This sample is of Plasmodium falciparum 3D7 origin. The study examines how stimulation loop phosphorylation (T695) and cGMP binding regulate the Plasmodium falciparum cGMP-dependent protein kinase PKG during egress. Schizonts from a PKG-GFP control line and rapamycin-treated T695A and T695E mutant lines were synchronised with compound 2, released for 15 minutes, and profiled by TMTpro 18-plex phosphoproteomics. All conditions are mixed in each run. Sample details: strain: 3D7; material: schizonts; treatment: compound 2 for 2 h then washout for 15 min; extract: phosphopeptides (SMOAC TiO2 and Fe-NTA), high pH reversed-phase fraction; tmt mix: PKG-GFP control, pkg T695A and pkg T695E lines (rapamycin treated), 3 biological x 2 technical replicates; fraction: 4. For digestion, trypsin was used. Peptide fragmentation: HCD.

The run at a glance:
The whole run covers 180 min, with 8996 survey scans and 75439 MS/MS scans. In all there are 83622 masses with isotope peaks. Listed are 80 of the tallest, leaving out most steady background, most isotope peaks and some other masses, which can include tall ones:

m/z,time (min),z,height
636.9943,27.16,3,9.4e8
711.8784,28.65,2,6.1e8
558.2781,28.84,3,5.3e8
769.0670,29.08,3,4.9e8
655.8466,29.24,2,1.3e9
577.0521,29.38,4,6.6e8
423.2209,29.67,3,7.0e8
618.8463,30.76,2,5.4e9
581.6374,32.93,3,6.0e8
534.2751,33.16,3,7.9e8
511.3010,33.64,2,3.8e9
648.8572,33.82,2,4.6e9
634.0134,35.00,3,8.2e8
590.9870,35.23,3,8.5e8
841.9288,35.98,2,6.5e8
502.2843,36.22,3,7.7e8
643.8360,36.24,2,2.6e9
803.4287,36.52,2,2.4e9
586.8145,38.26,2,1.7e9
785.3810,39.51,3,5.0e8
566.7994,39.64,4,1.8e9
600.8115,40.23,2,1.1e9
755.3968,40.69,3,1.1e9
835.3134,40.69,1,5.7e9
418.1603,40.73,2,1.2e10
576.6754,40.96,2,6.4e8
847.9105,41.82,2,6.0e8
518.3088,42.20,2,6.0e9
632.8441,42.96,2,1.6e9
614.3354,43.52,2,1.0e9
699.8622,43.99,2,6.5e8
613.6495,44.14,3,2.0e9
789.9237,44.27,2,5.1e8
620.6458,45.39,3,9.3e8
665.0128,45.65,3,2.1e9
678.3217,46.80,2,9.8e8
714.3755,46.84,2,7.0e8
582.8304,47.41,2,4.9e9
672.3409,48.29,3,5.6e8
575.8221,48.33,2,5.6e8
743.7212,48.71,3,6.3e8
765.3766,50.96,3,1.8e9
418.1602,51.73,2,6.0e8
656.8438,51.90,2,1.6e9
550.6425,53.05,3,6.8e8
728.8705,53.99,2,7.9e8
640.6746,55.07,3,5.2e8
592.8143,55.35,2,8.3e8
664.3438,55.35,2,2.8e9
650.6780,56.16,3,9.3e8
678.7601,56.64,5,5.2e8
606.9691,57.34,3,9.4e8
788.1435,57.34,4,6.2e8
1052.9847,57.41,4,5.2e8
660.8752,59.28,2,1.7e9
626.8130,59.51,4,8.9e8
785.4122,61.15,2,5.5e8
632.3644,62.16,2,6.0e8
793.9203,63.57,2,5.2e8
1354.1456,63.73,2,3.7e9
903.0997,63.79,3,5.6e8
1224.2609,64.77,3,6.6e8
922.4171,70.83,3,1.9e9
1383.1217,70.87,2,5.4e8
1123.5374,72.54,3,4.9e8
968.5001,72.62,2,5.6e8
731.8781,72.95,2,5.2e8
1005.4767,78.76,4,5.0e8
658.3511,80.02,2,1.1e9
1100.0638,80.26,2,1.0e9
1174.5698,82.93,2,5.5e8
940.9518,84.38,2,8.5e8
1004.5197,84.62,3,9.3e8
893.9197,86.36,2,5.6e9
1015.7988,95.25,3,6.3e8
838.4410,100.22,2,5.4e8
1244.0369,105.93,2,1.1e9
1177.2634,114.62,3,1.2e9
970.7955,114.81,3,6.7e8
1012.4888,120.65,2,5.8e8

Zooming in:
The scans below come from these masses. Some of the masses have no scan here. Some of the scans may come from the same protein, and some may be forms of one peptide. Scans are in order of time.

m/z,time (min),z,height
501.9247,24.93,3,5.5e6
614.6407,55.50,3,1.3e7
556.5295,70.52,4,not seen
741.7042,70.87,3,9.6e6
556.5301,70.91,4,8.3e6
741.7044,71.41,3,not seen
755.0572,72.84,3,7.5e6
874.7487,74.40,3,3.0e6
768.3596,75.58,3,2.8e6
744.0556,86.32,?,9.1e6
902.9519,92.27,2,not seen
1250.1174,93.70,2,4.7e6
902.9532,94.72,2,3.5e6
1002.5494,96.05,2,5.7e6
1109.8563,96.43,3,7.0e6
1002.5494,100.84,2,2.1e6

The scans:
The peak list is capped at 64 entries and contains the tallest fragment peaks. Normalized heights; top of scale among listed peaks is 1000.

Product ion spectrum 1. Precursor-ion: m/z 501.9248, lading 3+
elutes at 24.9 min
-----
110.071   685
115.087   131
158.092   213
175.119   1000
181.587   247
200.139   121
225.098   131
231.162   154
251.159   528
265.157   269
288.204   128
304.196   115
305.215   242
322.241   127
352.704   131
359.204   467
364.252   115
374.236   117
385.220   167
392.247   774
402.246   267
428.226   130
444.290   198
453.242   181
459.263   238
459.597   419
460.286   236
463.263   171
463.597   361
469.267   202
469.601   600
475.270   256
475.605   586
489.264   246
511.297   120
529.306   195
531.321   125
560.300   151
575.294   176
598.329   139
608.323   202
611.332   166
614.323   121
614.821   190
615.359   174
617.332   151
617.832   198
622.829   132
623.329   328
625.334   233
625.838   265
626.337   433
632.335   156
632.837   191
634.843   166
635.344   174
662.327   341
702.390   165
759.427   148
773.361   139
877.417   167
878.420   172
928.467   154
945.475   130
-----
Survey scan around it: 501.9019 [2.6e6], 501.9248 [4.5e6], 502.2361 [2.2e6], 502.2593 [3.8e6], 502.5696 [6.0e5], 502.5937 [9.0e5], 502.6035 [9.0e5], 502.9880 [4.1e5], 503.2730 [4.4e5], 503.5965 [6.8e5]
Annotation:
| m/z | ion |
|---|---|
| 158.092 | y(1)-NH3 |
| 175.119 | y(1) |
| 231.162 | b(1)^2+ |
| 251.159 | y(4)^2+ |
| 288.204 | y(2) |
| 305.215 | tag ion |
| 352.704 | b(4)-H3PO4^2+ |
| 385.220 | y(3)-NH3 |
| 402.246 | y(3) |
| 453.242 | b(6)-H3PO4^2+ |
| 469.267 | p-H3PO4^3+ |
| 531.321 | b(2)-NH3 |
| 598.329 | y(5)-NH3 |
| 615.359 | y(5) |
| 702.390 | y(6) |
| 945.475 | y(9)-H3PO4 |
Assignment: (tmtpro)-RSSS(ph)SNVNIR
Certainty: 0.70
Runners-up: (tmtpro)-RSS(ph)SSNVNIR (prob. 0.25); (tmtpro)-RS(ph)SSSNVNIR (prob. 0.05)
Positional isomers that this scan does not fully resolve.

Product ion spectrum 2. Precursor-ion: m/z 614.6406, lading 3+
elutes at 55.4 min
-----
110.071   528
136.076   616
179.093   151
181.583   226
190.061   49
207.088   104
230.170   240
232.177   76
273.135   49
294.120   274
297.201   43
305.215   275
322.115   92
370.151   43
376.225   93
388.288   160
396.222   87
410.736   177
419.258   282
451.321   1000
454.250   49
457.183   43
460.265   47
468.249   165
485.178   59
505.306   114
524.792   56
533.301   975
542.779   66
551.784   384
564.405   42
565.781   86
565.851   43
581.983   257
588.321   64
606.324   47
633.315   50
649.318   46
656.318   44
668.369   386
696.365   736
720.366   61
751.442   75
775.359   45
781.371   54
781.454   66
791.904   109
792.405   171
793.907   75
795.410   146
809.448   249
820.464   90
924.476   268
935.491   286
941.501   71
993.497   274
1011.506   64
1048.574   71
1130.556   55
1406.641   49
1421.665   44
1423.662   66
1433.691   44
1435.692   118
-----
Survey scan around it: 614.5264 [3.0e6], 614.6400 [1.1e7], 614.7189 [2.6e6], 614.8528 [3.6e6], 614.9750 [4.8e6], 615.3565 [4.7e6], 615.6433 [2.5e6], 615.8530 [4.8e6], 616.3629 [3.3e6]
Annotation:
| m/z | ion |
|---|---|
| 110.071 | Imm-H |
| 136.076 | Imm-Y |
| 305.215 | tag ion |
| 376.225 | y(3)^2+ |
| 410.736 | y(4)-H3PO4^2+ |
| 419.258 | b(1) |
| 451.321 | y(1) |
| 468.249 | y(5)-H3PO4^2+ |
| 505.306 | a(2) |
| 524.792 | y(6)-H3PO4^2+ |
| 533.301 | b(2) |
| 565.781 | b(7)-H3PO4^2+ |
| 581.983 | p-H3PO4^3+ |
| 606.324 | y(7)-H3PO4^2+ |
| 668.369 | a(3) |
| 696.365 | b(3) |
| 751.442 | y(3) |
| 781.454 | a(4) |
| 809.448 | b(4) |
| 820.464 | y(4)-H3PO4 |
| 924.476 | b(5) |
| 935.491 | y(5)-H3PO4 |
| 993.497 | b(6)-H3PO4 |
| 1048.574 | y(6)-H3PO4 |
| 1130.556 | b(7)-H3PO4 |
| 1406.641 | y(8)-NH3 |
| 1423.662 | y(8) |
Assignment: (tmtpro)-NNYIDS(ph)HYK(tmtpro)
Certainty: 0.99
Runners-up: n/a

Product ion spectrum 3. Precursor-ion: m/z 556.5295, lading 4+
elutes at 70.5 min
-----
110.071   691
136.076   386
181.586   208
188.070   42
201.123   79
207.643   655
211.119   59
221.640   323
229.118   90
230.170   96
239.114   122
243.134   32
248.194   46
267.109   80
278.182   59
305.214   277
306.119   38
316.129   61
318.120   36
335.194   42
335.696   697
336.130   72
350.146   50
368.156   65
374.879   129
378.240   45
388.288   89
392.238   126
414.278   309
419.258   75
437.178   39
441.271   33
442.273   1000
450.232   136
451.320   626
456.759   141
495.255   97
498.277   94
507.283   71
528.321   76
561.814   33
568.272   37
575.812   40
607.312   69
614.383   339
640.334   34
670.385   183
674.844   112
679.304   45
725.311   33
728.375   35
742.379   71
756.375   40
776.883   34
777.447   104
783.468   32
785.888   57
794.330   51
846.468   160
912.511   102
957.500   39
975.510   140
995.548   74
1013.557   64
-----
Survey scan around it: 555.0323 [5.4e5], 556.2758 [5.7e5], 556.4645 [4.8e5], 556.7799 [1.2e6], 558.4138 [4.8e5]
Annotation:
| m/z | ion |
|---|---|
| 110.071 | Imm-H |
| 136.076 | Imm-Y |
| 201.123 | internal LD-CO |
| 211.119 | internal TH-CO |
| 221.640 | b(1)^2+ |
| 229.118 | internal LD |
| 239.114 | internal TH |
| 243.134 | internal LE |
| 267.109 | internal HE |
| 278.182 | b(2)^2+ |
| 305.214 | tag ion |
| 335.696 | b(3)^2+ |
| 350.146 | internal ETH-H2O |
| 368.156 | internal ETH |
| 392.238 | b(4)^2+ |
| 414.278 | a(1) |
| 442.273 | b(1) |
| 451.320 | y(1) |
| 456.759 | b(5)^2+ |
| 498.277 | b(6)-H2O^2+ |
| 507.283 | b(6)^2+ |
| 575.812 | b(7)^2+ |
| 607.312 | y(7)-H3PO4^2+ |
| 614.383 | y(2) |
| 640.334 | b(8)^2+ |
| 670.385 | b(3) |
| 674.844 | b(9)-H3PO4^2+ |
| 728.375 | y(9)-H3PO4^2+ |
| 756.375 | b(10)-H3PO4^2+ |
| 777.447 | y(3) |
| 783.468 | b(4) |
| 785.888 | y(10)-H3PO4^2+ |
| 846.468 | y(4)-H3PO4 |
| 912.511 | b(5) |
| 975.510 | y(5)-H3PO4 |
| 995.548 | b(6)-H2O |
| 1013.557 | b(6) |
Assignment: (tmtpro)-HLDLETHES(ph)YYK(tmtpro)
Certainty: 0.99
Runners-up: n/a

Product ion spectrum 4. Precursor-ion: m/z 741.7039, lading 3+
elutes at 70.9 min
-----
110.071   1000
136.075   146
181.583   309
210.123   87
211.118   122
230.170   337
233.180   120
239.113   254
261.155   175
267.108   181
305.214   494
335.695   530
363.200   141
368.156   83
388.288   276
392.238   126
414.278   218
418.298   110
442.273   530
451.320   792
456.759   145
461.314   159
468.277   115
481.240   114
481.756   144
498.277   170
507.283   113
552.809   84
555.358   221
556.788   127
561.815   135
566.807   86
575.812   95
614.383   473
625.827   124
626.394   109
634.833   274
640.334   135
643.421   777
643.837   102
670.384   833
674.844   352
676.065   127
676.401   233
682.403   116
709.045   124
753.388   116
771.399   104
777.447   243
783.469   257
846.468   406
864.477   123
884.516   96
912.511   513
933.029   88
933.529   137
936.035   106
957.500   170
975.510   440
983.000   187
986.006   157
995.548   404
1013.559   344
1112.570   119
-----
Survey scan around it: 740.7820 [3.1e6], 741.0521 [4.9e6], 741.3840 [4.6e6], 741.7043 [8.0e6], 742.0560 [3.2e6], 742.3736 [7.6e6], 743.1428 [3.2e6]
Same neutral mass as scan 3, at another charge and at about the same time. Recurring here: that scan's b(5)^2+, b(6), b(6)^2+, b(7)^2+, b(8)^2+, y(1), y(2) and y(3).
Annotation:
| m/z | ion |
|---|---|
| 110.071 | Imm-H |
| 136.075 | Imm-Y |
| 211.118 | internal TH-CO |
| 239.113 | internal TH |
| 267.108 | internal HE |
| 305.214 | tag ion |
| 335.695 | b(3)^2+ |
| 368.156 | internal ETH |
| 392.238 | b(4)^2+ |
| 414.278 | a(1) |
| 442.273 | b(1) |
| 451.320 | y(1) |
| 456.759 | b(5)^2+ |
| 481.240 | internal LETH |
| 498.277 | b(6)-H2O^2+ |
| 507.283 | b(6)^2+ |
| 555.358 | b(2) |
| 556.788 | y(6)-H3PO4^2+ |
| 566.807 | b(7)-H2O^2+ |
| 575.812 | b(7)^2+ |
| 614.383 | y(2) |
| 640.334 | b(8)^2+ |
| 670.384 | b(3) |
| 674.844 | b(9)-H3PO4^2+ |
| 709.045 | p-H3PO4^3+ |
| 777.447 | y(3) |
| 783.469 | b(4) |
| 846.468 | y(4)-H3PO4 |
| 884.516 | a(5) |
| 912.511 | b(5) |
| 975.510 | y(5)-H3PO4 |
| 995.548 | b(6)-H2O |
| 1013.559 | b(6) |
| 1112.570 | y(6)-H3PO4 |
Assignment: (tmtpro)-HLDLETHES(ph)YYK(tmtpro)
Certainty: 0.99
Runners-up: n/a

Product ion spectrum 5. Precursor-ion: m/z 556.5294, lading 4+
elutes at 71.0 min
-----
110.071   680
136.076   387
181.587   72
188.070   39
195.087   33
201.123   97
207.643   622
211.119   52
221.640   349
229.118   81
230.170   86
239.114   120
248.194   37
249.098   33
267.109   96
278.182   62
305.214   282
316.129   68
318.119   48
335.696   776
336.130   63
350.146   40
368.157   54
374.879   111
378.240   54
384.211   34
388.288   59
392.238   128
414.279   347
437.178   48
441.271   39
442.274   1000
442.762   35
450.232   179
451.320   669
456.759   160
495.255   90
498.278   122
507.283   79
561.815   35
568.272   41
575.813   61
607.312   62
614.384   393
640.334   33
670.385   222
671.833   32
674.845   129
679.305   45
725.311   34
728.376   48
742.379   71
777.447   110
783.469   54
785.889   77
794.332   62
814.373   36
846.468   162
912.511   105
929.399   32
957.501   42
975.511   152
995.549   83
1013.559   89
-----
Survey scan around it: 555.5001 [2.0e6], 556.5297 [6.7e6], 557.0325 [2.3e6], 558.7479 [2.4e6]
Same precursor as scan 3 and at about the same time. The peaks in common include scan 3's b(5)^2+, b(6), b(6)^2+, b(7)^2+, b(8)^2+, y(1), y(2) and y(3).
Annotation:
| m/z | ion |
|---|---|
| 110.071 | Imm-H |
| 136.076 | Imm-Y |
| 201.123 | internal LD-CO |
| 211.119 | internal TH-CO |
| 221.640 | b(1)^2+ |
| 229.118 | internal LD |
| 239.114 | internal TH |
| 249.098 | internal HE-H2O |
| 267.109 | internal HE |
| 278.182 | b(2)^2+ |
| 305.214 | tag ion |
| 335.696 | b(3)^2+ |
| 350.146 | internal ETH-H2O |
| 368.157 | internal ETH |
| 384.211 | b(7)^3+ |
| 392.238 | b(4)^2+ |
| 414.279 | a(1) |
| 442.274 | b(1) |
| 451.320 | y(1) |
| 456.759 | b(5)^2+ |
| 498.278 | b(6)-H2O^2+ |
| 507.283 | b(6)^2+ |
| 575.813 | b(7)^2+ |
| 607.312 | y(7)-H3PO4^2+ |
| 614.384 | y(2) |
| 640.334 | b(8)^2+ |
| 670.385 | b(3) |
| 671.833 | y(8)-H3PO4^2+ |
| 674.845 | b(9)-H3PO4^2+ |
| 728.376 | y(9)-H3PO4^2+ |
| 777.447 | y(3) |
| 783.469 | b(4) |
| 785.889 | y(10)-H3PO4^2+ |
| 846.468 | y(4)-H3PO4 |
| 912.511 | b(5) |
| 975.511 | y(5)-H3PO4 |
| 995.549 | b(6)-H2O |
| 1013.559 | b(6) |
Assignment: (tmtpro)-HLDLETHES(ph)YYK(tmtpro)
Certainty: 0.99
Runners-up: n/a

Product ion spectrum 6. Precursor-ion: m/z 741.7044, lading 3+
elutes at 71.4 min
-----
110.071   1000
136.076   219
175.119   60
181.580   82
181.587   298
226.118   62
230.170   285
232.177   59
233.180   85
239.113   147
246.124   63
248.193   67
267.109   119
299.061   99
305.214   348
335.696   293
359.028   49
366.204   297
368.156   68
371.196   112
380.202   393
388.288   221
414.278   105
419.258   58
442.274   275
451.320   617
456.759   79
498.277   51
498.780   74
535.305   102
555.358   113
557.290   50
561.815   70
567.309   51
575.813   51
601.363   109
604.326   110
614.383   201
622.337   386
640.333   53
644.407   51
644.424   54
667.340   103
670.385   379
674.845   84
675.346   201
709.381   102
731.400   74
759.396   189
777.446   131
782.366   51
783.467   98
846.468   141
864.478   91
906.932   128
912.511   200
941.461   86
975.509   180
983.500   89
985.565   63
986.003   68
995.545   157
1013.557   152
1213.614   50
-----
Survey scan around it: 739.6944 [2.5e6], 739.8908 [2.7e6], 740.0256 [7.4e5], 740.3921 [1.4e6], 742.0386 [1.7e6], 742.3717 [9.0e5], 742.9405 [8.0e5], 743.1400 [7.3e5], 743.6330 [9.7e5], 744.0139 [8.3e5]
Same precursor as scan 4. The peaks in common include scan 4's b(5), b(5)^2+, b(6), b(7)^2+, b(8)^2+, y(1), y(2) and y(3).
Annotation:
| m/z | ion |
|---|---|
| 110.071 | Imm-H |
| 136.076 | Imm-Y |
| 239.113 | internal TH |
| 267.109 | internal HE |
| 305.214 | tag ion |
| 335.696 | b(3)^2+ |
| 368.156 | internal ETH |
| 414.278 | a(1) |
| 442.274 | b(1) |
| 451.320 | y(1) |
| 456.759 | b(5)^2+ |
| 498.277 | b(6)-H2O^2+ |
| 555.358 | b(2) |
| 575.813 | b(7)^2+ |
| 614.383 | y(2) |
| 640.333 | b(8)^2+ |
| 670.385 | b(3) |
| 674.845 | b(9)-H3PO4^2+ |
| 777.446 | y(3) |
| 783.467 | b(4) |
| 846.468 | y(4)-H3PO4 |
| 912.511 | b(5) |
| 975.509 | y(5)-H3PO4 |
| 985.565 | a(6) |
| 995.545 | b(6)-H2O |
| 1013.557 | b(6) |
| 1213.614 | y(7)-H3PO4 |
Assignment: (tmtpro)-HLDLETHES(ph)YYK(tmtpro)
Certainty: 0.99
Runners-up: n/a

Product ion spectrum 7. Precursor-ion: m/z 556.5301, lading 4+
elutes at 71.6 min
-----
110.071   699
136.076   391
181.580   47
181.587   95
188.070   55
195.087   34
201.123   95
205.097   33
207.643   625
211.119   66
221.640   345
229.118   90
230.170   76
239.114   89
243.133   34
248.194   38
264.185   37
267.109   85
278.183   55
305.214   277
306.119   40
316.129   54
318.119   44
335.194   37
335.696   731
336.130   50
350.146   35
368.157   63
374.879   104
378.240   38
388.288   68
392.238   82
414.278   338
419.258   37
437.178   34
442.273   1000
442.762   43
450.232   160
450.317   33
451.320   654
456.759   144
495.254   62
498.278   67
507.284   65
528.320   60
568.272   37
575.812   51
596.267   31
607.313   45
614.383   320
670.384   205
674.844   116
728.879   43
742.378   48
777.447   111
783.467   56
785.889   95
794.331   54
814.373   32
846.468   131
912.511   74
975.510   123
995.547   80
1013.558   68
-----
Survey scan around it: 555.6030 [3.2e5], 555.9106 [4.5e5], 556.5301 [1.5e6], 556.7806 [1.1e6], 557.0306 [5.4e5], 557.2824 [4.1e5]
The same neutral mass as scan 6, in a different charge state and at about the same time. Recurring here: that scan's b(4), b(5), b(5)^2+, b(6), b(7)^2+, y(1), y(2) and y(3).
Annotation:
| m/z | ion |
|---|---|
| 110.071 | Imm-H |
| 136.076 | Imm-Y |
| 201.123 | internal LD-CO |
| 211.119 | internal TH-CO |
| 221.640 | b(1)^2+ |
| 229.118 | internal LD |
| 239.114 | internal TH |
| 243.133 | internal LE |
| 267.109 | internal HE |
| 278.183 | b(2)^2+ |
| 305.214 | tag ion |
| 335.696 | b(3)^2+ |
| 350.146 | internal ETH-H2O |
| 368.157 | internal ETH |
| 392.238 | b(4)^2+ |
| 414.278 | a(1) |
| 442.273 | b(1) |
| 451.320 | y(1) |
| 456.759 | b(5)^2+ |
| 498.278 | b(6)-H2O^2+ |
| 507.284 | b(6)^2+ |
| 575.812 | b(7)^2+ |
| 607.313 | y(7)-H3PO4^2+ |
| 614.383 | y(2) |
| 670.384 | b(3) |
| 674.844 | b(9)-H3PO4^2+ |
| 777.447 | y(3) |
| 783.467 | b(4) |
| 785.889 | y(10)-H3PO4^2+ |
| 846.468 | y(4)-H3PO4 |
| 912.511 | b(5) |
| 975.510 | y(5)-H3PO4 |
| 995.547 | b(6)-H2O |
| 1013.558 | b(6) |
Assignment: (tmtpro)-HLDLETHES(ph)YYK(tmtpro)
Certainty: 0.99
Runners-up: n/a

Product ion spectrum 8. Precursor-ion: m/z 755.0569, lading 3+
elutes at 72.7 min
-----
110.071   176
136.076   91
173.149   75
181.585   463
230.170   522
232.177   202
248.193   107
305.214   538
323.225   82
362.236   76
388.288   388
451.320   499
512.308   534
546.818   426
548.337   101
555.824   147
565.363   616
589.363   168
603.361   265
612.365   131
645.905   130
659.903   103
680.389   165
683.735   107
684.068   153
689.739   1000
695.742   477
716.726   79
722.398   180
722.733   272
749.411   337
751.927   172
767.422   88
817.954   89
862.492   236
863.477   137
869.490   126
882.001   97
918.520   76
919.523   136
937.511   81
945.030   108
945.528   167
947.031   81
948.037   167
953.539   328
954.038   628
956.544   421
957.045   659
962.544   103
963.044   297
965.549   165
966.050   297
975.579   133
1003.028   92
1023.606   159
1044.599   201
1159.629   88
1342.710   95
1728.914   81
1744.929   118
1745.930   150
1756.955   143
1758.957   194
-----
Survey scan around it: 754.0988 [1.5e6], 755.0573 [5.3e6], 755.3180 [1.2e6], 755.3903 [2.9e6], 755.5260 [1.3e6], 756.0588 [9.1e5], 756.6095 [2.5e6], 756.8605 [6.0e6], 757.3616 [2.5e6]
Annotation:
| m/z | ion |
|---|---|
| 305.214 | tag ion |
| 362.236 | b(1) |
| 451.320 | y(1) |
| 512.308 | b(4)^2+ |
| 546.818 | b(5)-H3PO4^2+ |
| 548.337 | y(2)-NH3 |
| 565.363 | y(2) |
| 603.361 | b(6)-H3PO4^2+ |
| 659.903 | b(7)-H3PO4^2+ |
| 680.389 | y(3) |
| 722.398 | p-H3PO4^3+ |
| 722.733 | p-H3PO4^3+ isotope |
| 749.411 | y(4)-H3PO4 |
| 862.492 | y(5)-H3PO4 |
| 975.579 | y(6)-H3PO4 |
| 1023.606 | b(4) |
Assignment: (tmtpro)-GNK(tmtpro)DS(ph)LIS(ph)DNK(tmtpro)
Certainty: 0.99
Runners-up: n/a

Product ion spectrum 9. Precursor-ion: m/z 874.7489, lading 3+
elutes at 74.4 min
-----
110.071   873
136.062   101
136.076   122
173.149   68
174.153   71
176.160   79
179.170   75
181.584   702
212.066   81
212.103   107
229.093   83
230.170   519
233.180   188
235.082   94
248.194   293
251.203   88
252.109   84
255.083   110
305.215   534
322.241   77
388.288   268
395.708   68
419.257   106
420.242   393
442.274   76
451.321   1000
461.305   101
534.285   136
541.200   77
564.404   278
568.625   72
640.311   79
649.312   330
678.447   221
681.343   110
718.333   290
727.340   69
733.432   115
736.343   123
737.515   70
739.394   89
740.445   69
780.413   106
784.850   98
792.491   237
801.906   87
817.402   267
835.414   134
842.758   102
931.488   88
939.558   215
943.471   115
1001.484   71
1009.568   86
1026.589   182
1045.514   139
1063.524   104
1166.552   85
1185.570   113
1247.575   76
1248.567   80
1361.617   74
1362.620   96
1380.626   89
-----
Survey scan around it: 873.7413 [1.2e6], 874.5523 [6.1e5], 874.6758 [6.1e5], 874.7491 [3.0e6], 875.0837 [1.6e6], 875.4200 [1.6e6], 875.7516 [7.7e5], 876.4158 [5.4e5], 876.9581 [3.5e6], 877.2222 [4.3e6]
Annotation:
| m/z | ion |
|---|---|
| 110.071 | Imm-H |
| 229.093 | internal NN |
| 252.109 | internal NH |
| 305.215 | tag ion |
| 420.242 | b(1) |
| 451.321 | y(1) |
| 534.285 | b(2) |
| 564.404 | y(2) |
| 649.312 | b(3) |
| 678.447 | y(3) |
| 718.333 | b(4)-H2O |
| 736.343 | b(4) |
| 792.491 | y(4) |
| 817.402 | b(5)-H2O |
| 835.414 | b(5) |
| 939.558 | y(5) |
| 1009.568 | y(6)-NH3 |
| 1026.589 | y(6) |
| 1045.514 | b(7)-H2O |
| 1063.524 | b(7) |
| 1247.575 | b(9)-H3PO4 |
| 1248.567 | b(9)-H3PO4 isotope |
| 1361.617 | b(10)-H3PO4 |
| 1362.620 | b(10)-H3PO4 isotope |
Assignment: (tmtpro)-DNDSVIDS(ph)DNHSFNNLK(tmtpro)
Certainty: 0.98
Runners-up: n/a

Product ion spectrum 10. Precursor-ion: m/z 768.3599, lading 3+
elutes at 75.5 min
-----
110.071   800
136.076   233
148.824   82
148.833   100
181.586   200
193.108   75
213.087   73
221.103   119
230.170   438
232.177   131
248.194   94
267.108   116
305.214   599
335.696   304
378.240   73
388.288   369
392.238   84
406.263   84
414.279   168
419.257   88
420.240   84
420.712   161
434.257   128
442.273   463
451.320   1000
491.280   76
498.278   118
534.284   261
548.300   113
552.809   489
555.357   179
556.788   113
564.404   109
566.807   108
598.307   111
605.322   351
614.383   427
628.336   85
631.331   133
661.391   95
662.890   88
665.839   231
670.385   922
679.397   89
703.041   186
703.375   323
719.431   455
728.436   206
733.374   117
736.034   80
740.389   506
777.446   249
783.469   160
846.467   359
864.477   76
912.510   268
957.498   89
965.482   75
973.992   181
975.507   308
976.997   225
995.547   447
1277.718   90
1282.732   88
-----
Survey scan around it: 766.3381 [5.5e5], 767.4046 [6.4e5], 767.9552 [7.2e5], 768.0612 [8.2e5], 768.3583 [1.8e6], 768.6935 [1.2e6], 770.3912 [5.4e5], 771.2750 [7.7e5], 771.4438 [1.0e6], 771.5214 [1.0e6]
Against scan 6, the neutral mass is about 79.97 Da heavier. The peaks in common include that scan's b(2), b(3), b(3)^2+, b(4), b(5), y(1), y(2) and y(3).
Annotation:
| m/z | ion |
|---|---|
| 110.071 | Imm-H |
| 136.076 | Imm-Y |
| 267.108 | internal HE |
| 305.214 | tag ion |
| 335.696 | b(3)^2+ |
| 392.238 | b(4)^2+ |
| 414.279 | a(1) |
| 442.273 | b(1) |
| 451.320 | y(1) |
| 498.278 | b(6)-H3PO4^2+ |
| 555.357 | b(2) |
| 556.788 | y(6)-H3PO4^2+ |
| 566.807 | b(7)-H3PO4^2+ |
| 614.383 | y(2) |
| 631.331 | b(8)-H3PO4^2+ |
| 670.385 | b(3) |
| 777.446 | y(3) |
| 783.469 | b(4) |
| 846.467 | y(4)-H3PO4 |
| 912.510 | b(5) |
| 975.507 | y(5)-H3PO4 |
| 995.547 | b(6)-H3PO4 |
Assignment: (tmtpro)-HLDLET(ph)HES(ph)YYK(tmtpro)
Certainty: 0.99
Runners-up: n/a

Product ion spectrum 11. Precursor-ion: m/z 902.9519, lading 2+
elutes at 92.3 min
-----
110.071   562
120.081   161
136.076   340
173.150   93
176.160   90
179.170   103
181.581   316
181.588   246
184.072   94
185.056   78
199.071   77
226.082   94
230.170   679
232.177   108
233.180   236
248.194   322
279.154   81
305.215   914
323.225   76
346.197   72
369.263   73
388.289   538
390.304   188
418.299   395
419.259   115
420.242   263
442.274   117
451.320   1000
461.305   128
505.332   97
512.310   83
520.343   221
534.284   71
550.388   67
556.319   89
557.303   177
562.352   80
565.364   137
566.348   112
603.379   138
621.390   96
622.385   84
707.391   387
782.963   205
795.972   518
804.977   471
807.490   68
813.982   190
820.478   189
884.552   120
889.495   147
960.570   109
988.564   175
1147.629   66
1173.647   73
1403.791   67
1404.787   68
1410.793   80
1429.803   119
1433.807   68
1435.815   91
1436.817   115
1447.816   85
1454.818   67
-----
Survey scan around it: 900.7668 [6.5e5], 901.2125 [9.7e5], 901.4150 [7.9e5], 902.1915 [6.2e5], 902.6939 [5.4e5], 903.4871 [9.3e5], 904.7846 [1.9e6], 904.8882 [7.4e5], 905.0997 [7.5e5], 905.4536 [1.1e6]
Annotation:
| m/z | ion |
|---|---|
| 305.215 | tag ion |
| 390.304 | a(1) |
| 418.299 | b(1) |
| 451.320 | y(1) |
| 505.332 | b(2) |
| 520.343 | y(2)-H3PO4 |
| 621.390 | y(3)-H3PO4 |
| 707.391 | b(4) |
| 820.478 | b(5) |
| 889.495 | b(6)-H3PO4 |
| 988.564 | b(7)-H3PO4 |
Assignment: (tmtpro)-ISSDIS(ph)VTS(ph)K(tmtpro)
Certainty: 0.98
Runners-up: n/a

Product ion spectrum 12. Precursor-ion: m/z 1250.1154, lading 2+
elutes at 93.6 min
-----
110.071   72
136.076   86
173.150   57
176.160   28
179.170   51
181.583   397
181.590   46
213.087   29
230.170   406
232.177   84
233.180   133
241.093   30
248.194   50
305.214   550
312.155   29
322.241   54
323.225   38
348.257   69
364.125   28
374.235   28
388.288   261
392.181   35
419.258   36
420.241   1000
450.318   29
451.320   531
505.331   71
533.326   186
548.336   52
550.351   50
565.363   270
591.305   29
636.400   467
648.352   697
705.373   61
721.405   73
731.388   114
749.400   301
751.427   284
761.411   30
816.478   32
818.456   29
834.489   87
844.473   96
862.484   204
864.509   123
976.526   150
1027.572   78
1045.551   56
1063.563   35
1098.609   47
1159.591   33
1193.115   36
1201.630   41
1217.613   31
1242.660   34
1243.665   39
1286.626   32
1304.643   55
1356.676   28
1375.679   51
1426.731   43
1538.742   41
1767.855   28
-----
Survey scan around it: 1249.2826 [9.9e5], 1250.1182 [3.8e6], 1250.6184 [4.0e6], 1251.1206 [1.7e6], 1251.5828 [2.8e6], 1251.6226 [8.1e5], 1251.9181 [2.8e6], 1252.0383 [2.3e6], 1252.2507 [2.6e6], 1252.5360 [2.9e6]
Annotation:
| m/z | ion |
|---|---|
| 136.076 | Imm-Y |
| 305.214 | tag ion |
| 392.181 | internal YID |
| 420.241 | b(1) |
| 451.320 | y(1) |
| 505.331 | a(2) |
| 533.326 | b(2) |
| 548.336 | y(2)-NH3 |
| 565.363 | y(2) |
| 636.400 | y(3) |
| 648.352 | b(3) |
| 721.405 | a(4) |
| 731.388 | b(4)-H2O |
| 749.400 | b(4) |
| 751.427 | y(4) |
| 834.489 | a(5) |
| 844.473 | b(5)-H2O |
| 862.484 | b(5) |
| 864.509 | y(5) |
| 976.526 | b(6) |
| 1027.572 | y(6) |
| 1045.551 | b(7)-H3PO4 |
| 1098.609 | y(7) |
| 1159.591 | b(8)-H3PO4 |
| 1242.660 | y(9) |
| 1243.665 | y(9) isotope |
Assignment: (tmtpro)-DIDTLNS(ph)NGSAYIDANK(tmtpro)
Certainty: 0.60
Runners-up: (tmtpro)-DIDTLNSNGS(ph)AYIDANK(tmtpro) (prob. 0.35)
Positional isomers that this scan does not fully resolve.

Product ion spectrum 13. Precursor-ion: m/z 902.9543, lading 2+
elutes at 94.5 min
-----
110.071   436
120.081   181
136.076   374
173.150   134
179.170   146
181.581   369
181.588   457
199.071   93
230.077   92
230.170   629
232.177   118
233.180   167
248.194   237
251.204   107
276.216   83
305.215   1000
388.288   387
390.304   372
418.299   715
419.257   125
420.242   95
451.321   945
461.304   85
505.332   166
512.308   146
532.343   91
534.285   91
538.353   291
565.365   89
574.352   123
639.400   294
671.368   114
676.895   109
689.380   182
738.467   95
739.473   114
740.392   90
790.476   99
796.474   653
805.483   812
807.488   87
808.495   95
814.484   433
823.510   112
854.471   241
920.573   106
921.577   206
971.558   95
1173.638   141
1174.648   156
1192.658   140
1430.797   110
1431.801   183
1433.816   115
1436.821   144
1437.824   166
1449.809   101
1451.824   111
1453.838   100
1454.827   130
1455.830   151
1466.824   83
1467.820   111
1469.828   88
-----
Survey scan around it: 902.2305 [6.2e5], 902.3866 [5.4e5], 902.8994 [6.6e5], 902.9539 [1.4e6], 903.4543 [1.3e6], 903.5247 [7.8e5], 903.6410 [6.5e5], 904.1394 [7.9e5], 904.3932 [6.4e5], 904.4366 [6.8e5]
The same precursor as scan 11, but 2 min later. A modification may sit on another residue here, which would move the fragments between the two sites. Recurring here: scan 11's b(1), b(2) and y(1).
Annotation:
| m/z | ion |
|---|---|
| 305.215 | tag ion |
| 390.304 | a(1) |
| 418.299 | b(1) |
| 451.321 | y(1) |
| 505.332 | b(2) |
| 538.353 | y(2) |
| 574.352 | b(3)-H3PO4 |
| 639.400 | y(3) |
| 689.380 | b(4)-H3PO4 |
| 738.467 | y(4) |
| 807.488 | y(5)-H3PO4 |
| 920.573 | y(6)-H3PO4 |
Assignment: (tmtpro)-ISS(ph)DIS(ph)VTSK(tmtpro)
Certainty: 0.99
Runners-up: n/a

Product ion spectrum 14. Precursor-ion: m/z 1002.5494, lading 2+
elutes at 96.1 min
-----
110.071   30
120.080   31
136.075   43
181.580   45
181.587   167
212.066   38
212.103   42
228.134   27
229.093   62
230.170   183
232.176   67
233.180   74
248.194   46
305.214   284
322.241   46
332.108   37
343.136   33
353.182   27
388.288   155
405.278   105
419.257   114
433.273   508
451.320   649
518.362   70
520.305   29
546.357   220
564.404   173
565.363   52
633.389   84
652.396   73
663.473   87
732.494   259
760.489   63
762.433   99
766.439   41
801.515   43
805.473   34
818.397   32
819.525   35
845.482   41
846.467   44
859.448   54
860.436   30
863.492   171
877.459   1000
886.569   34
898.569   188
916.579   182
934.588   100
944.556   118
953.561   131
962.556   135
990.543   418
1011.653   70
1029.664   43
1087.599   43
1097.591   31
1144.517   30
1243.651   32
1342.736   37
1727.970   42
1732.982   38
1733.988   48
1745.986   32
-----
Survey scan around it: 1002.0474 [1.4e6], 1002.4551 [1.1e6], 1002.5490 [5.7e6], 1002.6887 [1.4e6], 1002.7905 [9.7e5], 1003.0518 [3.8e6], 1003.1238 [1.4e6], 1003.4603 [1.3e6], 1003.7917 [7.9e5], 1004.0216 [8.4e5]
Annotation:
| m/z | ion |
|---|---|
| 305.214 | tag ion |
| 332.108 | internal SED |
| 405.278 | a(1) |
| 433.273 | b(1) |
| 451.320 | y(1) |
| 518.362 | a(2) |
| 546.357 | b(2) |
| 564.404 | y(2) |
| 633.389 | b(3) |
| 663.473 | y(3) |
| 732.494 | y(4)-H3PO4 |
| 762.433 | b(4) |
| 819.525 | y(5)-H3PO4 |
| 859.448 | b(5)-H2O |
| 860.436 | b(5)-NH3 |
| 877.459 | b(5) |
| 916.579 | y(6)-H3PO4 |
| 953.561 | p-H3PO4^2+ |
| 990.543 | b(6) |
| 1029.664 | y(7)-H3PO4 |
| 1087.599 | b(7) |
| 1243.651 | b(9)-H3PO4 |
Assignment: (tmtpro)-QISEDIPSS(ph)VIK(tmtpro)
Certainty: 0.90
Runners-up: (tmtpro)-QISEDIPS(ph)SVIK(tmtpro) (prob. 0.10)
Positional isomers that this scan does not fully resolve.

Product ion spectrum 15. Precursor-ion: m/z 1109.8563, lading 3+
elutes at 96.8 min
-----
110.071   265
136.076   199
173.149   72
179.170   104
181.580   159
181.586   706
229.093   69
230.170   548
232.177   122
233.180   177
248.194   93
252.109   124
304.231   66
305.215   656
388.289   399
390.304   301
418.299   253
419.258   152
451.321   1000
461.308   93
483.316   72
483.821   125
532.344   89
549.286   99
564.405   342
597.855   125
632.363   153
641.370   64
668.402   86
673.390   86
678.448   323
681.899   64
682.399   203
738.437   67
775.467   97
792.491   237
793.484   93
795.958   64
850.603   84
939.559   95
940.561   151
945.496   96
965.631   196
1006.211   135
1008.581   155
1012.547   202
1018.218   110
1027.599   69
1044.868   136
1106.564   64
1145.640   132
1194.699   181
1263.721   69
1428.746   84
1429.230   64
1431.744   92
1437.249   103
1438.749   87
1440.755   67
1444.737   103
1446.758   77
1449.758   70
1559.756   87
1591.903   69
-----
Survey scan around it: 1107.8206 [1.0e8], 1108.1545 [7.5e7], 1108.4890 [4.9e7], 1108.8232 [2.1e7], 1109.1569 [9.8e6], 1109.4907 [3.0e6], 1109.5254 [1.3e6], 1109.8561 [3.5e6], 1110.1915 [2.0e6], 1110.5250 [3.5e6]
Relative to scan 9, the neutral mass is about 705.32 Da heavier. Shared peaks include scan 9's y(1), y(2), y(3), y(4) and y(5).
Annotation:
| m/z | ion |
|---|---|
| 110.071 | Imm-H |
| 229.093 | internal NN |
| 252.109 | internal NH |
| 305.215 | tag ion |
| 390.304 | a(1) |
| 418.299 | b(1) |
| 451.321 | y(1) |
| 483.316 | b(3)^2+ |
| 564.405 | y(2) |
| 597.855 | b(5)^2+ |
| 632.363 | b(6)-H3PO4^2+ |
| 678.448 | y(3) |
| 681.899 | b(7)-H3PO4^2+ |
| 738.437 | b(8)-H3PO4^2+ |
| 775.467 | y(4)-NH3 |
| 792.491 | y(4) |
| 795.958 | b(9)-H3PO4^2+ |
| 850.603 | b(2) |
| 939.559 | y(5) |
| 965.631 | b(3) |
| 1008.581 | y(6)-H3PO4 |
| 1106.564 | y(6) |
| 1145.640 | y(7)-H3PO4 |
| 1194.699 | b(5) |
| 1263.721 | b(6)-H3PO4 |
Assignment: (tmtpro)-IK(tmtpro)DNDS(ph)VIDS(ph)DNHS(ph)FNNLK(tmtpro)
Certainty: 0.98
Runners-up: n/a

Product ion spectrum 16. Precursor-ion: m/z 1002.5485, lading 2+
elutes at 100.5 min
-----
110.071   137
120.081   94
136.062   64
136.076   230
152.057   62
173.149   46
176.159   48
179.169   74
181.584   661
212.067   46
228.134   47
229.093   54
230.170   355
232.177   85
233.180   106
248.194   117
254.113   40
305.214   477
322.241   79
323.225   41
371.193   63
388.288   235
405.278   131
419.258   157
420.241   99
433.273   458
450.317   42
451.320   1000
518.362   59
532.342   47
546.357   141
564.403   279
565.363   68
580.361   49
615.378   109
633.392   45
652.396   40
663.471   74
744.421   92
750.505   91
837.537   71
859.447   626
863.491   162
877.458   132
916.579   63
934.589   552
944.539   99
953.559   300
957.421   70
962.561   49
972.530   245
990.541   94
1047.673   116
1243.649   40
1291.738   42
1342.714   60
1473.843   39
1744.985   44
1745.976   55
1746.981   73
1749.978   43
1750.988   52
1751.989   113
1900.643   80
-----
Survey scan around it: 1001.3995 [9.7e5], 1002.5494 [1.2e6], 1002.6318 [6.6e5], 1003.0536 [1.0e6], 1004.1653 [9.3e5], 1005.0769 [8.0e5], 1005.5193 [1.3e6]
Same precursor as scan 14, but 4 min later. A modification may sit on another residue here, which would move the fragments between the two sites. The peaks in common include scan 14's b(1), b(2), y(1), y(2) and y(3).
Annotation:
| m/z | ion |
|---|---|
| 305.214 | tag ion |
| 371.193 | internal PSSV |
| 405.278 | a(1) |
| 433.273 | b(1) |
| 451.320 | y(1) |
| 518.362 | a(2) |
| 546.357 | b(2) |
| 564.403 | y(2) |
| 615.378 | b(3)-H3PO4 |
| 663.471 | y(3) |
| 744.421 | b(4)-H3PO4 |
| 750.505 | y(4) |
| 837.537 | y(5) |
| 859.447 | b(5)-H3PO4 |
| 916.579 | y(6)-H2O |
| 934.589 | y(6) |
| 953.559 | p-H3PO4^2+ |
| 957.421 | b(5) |
| 972.530 | b(6)-H3PO4 |
| 1047.673 | y(7) |
| 1243.649 | b(9)-H3PO4 |
| 1291.738 | y(9) |
| 1342.714 | b(10)-H3PO4 |
| 1473.843 | y(11)-H3PO4 |
Assignment: (tmtpro)-QIS(ph)EDIPSSVIK(tmtpro)
Certainty: 0.99
Runners-up: n/a

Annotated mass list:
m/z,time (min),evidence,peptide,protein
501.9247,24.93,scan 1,(tmtpro)-RSSS(ph)SNVNIR (site uncertain),Uncharacterized protein (Q8I5X5)
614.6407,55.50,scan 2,(tmtpro)-NNYIDS(ph)HYK(tmtpro),Uncharacterized protein (Q8I5X5)
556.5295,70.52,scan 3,(tmtpro)-HLDLETHES(ph)YYK(tmtpro),Uncharacterized protein (Q8I5X5)
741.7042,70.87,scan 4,(tmtpro)-HLDLETHES(ph)YYK(tmtpro),Uncharacterized protein (Q8I5X5)
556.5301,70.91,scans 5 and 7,(tmtpro)-HLDLETHES(ph)YYK(tmtpro),Uncharacterized protein (Q8I5X5)
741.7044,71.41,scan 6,(tmtpro)-HLDLETHES(ph)YYK(tmtpro),Uncharacterized protein (Q8I5X5)
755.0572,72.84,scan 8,(tmtpro)-GNK(tmtpro)DS(ph)LIS(ph)DNK(tmtpro),Uncharacterized protein (Q8I5X5)
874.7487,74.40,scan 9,(tmtpro)-DNDSVIDS(ph)DNHSFNNLK(tmtpro),Uncharacterized protein (Q8I5X5)
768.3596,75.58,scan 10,(tmtpro)-HLDLET(ph)HES(ph)YYK(tmtpro),Uncharacterized protein (Q8I5X5)
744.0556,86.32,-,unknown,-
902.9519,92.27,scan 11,(tmtpro)-ISSDIS(ph)VTS(ph)K(tmtpro),Uncharacterized protein (Q8I5X5)
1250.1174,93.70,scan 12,(tmtpro)-DIDTLNS(ph)NGSAYIDANK(tmtpro) (site uncertain),Uncharacterized protein (Q8I5X5)
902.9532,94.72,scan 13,(tmtpro)-ISS(ph)DIS(ph)VTSK(tmtpro),Uncharacterized protein (Q8I5X5)
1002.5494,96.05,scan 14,(tmtpro)-QISEDIPSS(ph)VIK(tmtpro) (site uncertain),Uncharacterized protein (Q8I5X5)
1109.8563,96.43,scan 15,(tmtpro)-IK(tmtpro)DNDS(ph)VIDS(ph)DNHS(ph)FNNLK(tmtpro),Uncharacterized protein (Q8I5X5)
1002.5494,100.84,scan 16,(tmtpro)-QIS(ph)EDIPSSVIK(tmtpro),Uncharacterized protein (Q8I5X5)

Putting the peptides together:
- Scans 1, 2, 3, 4, 5, 6, 7, 8, 9, 10, 11, 12, 13, 14, 15 and 16: 9 peptides of Uncharacterized protein (PF3D7_1207000, Q8I5X5). These scans cover residues 78-87, 146-164, 245-256, 266-277, 285-295, 400-416, 556-564 and 580-589 of its 2612 residues.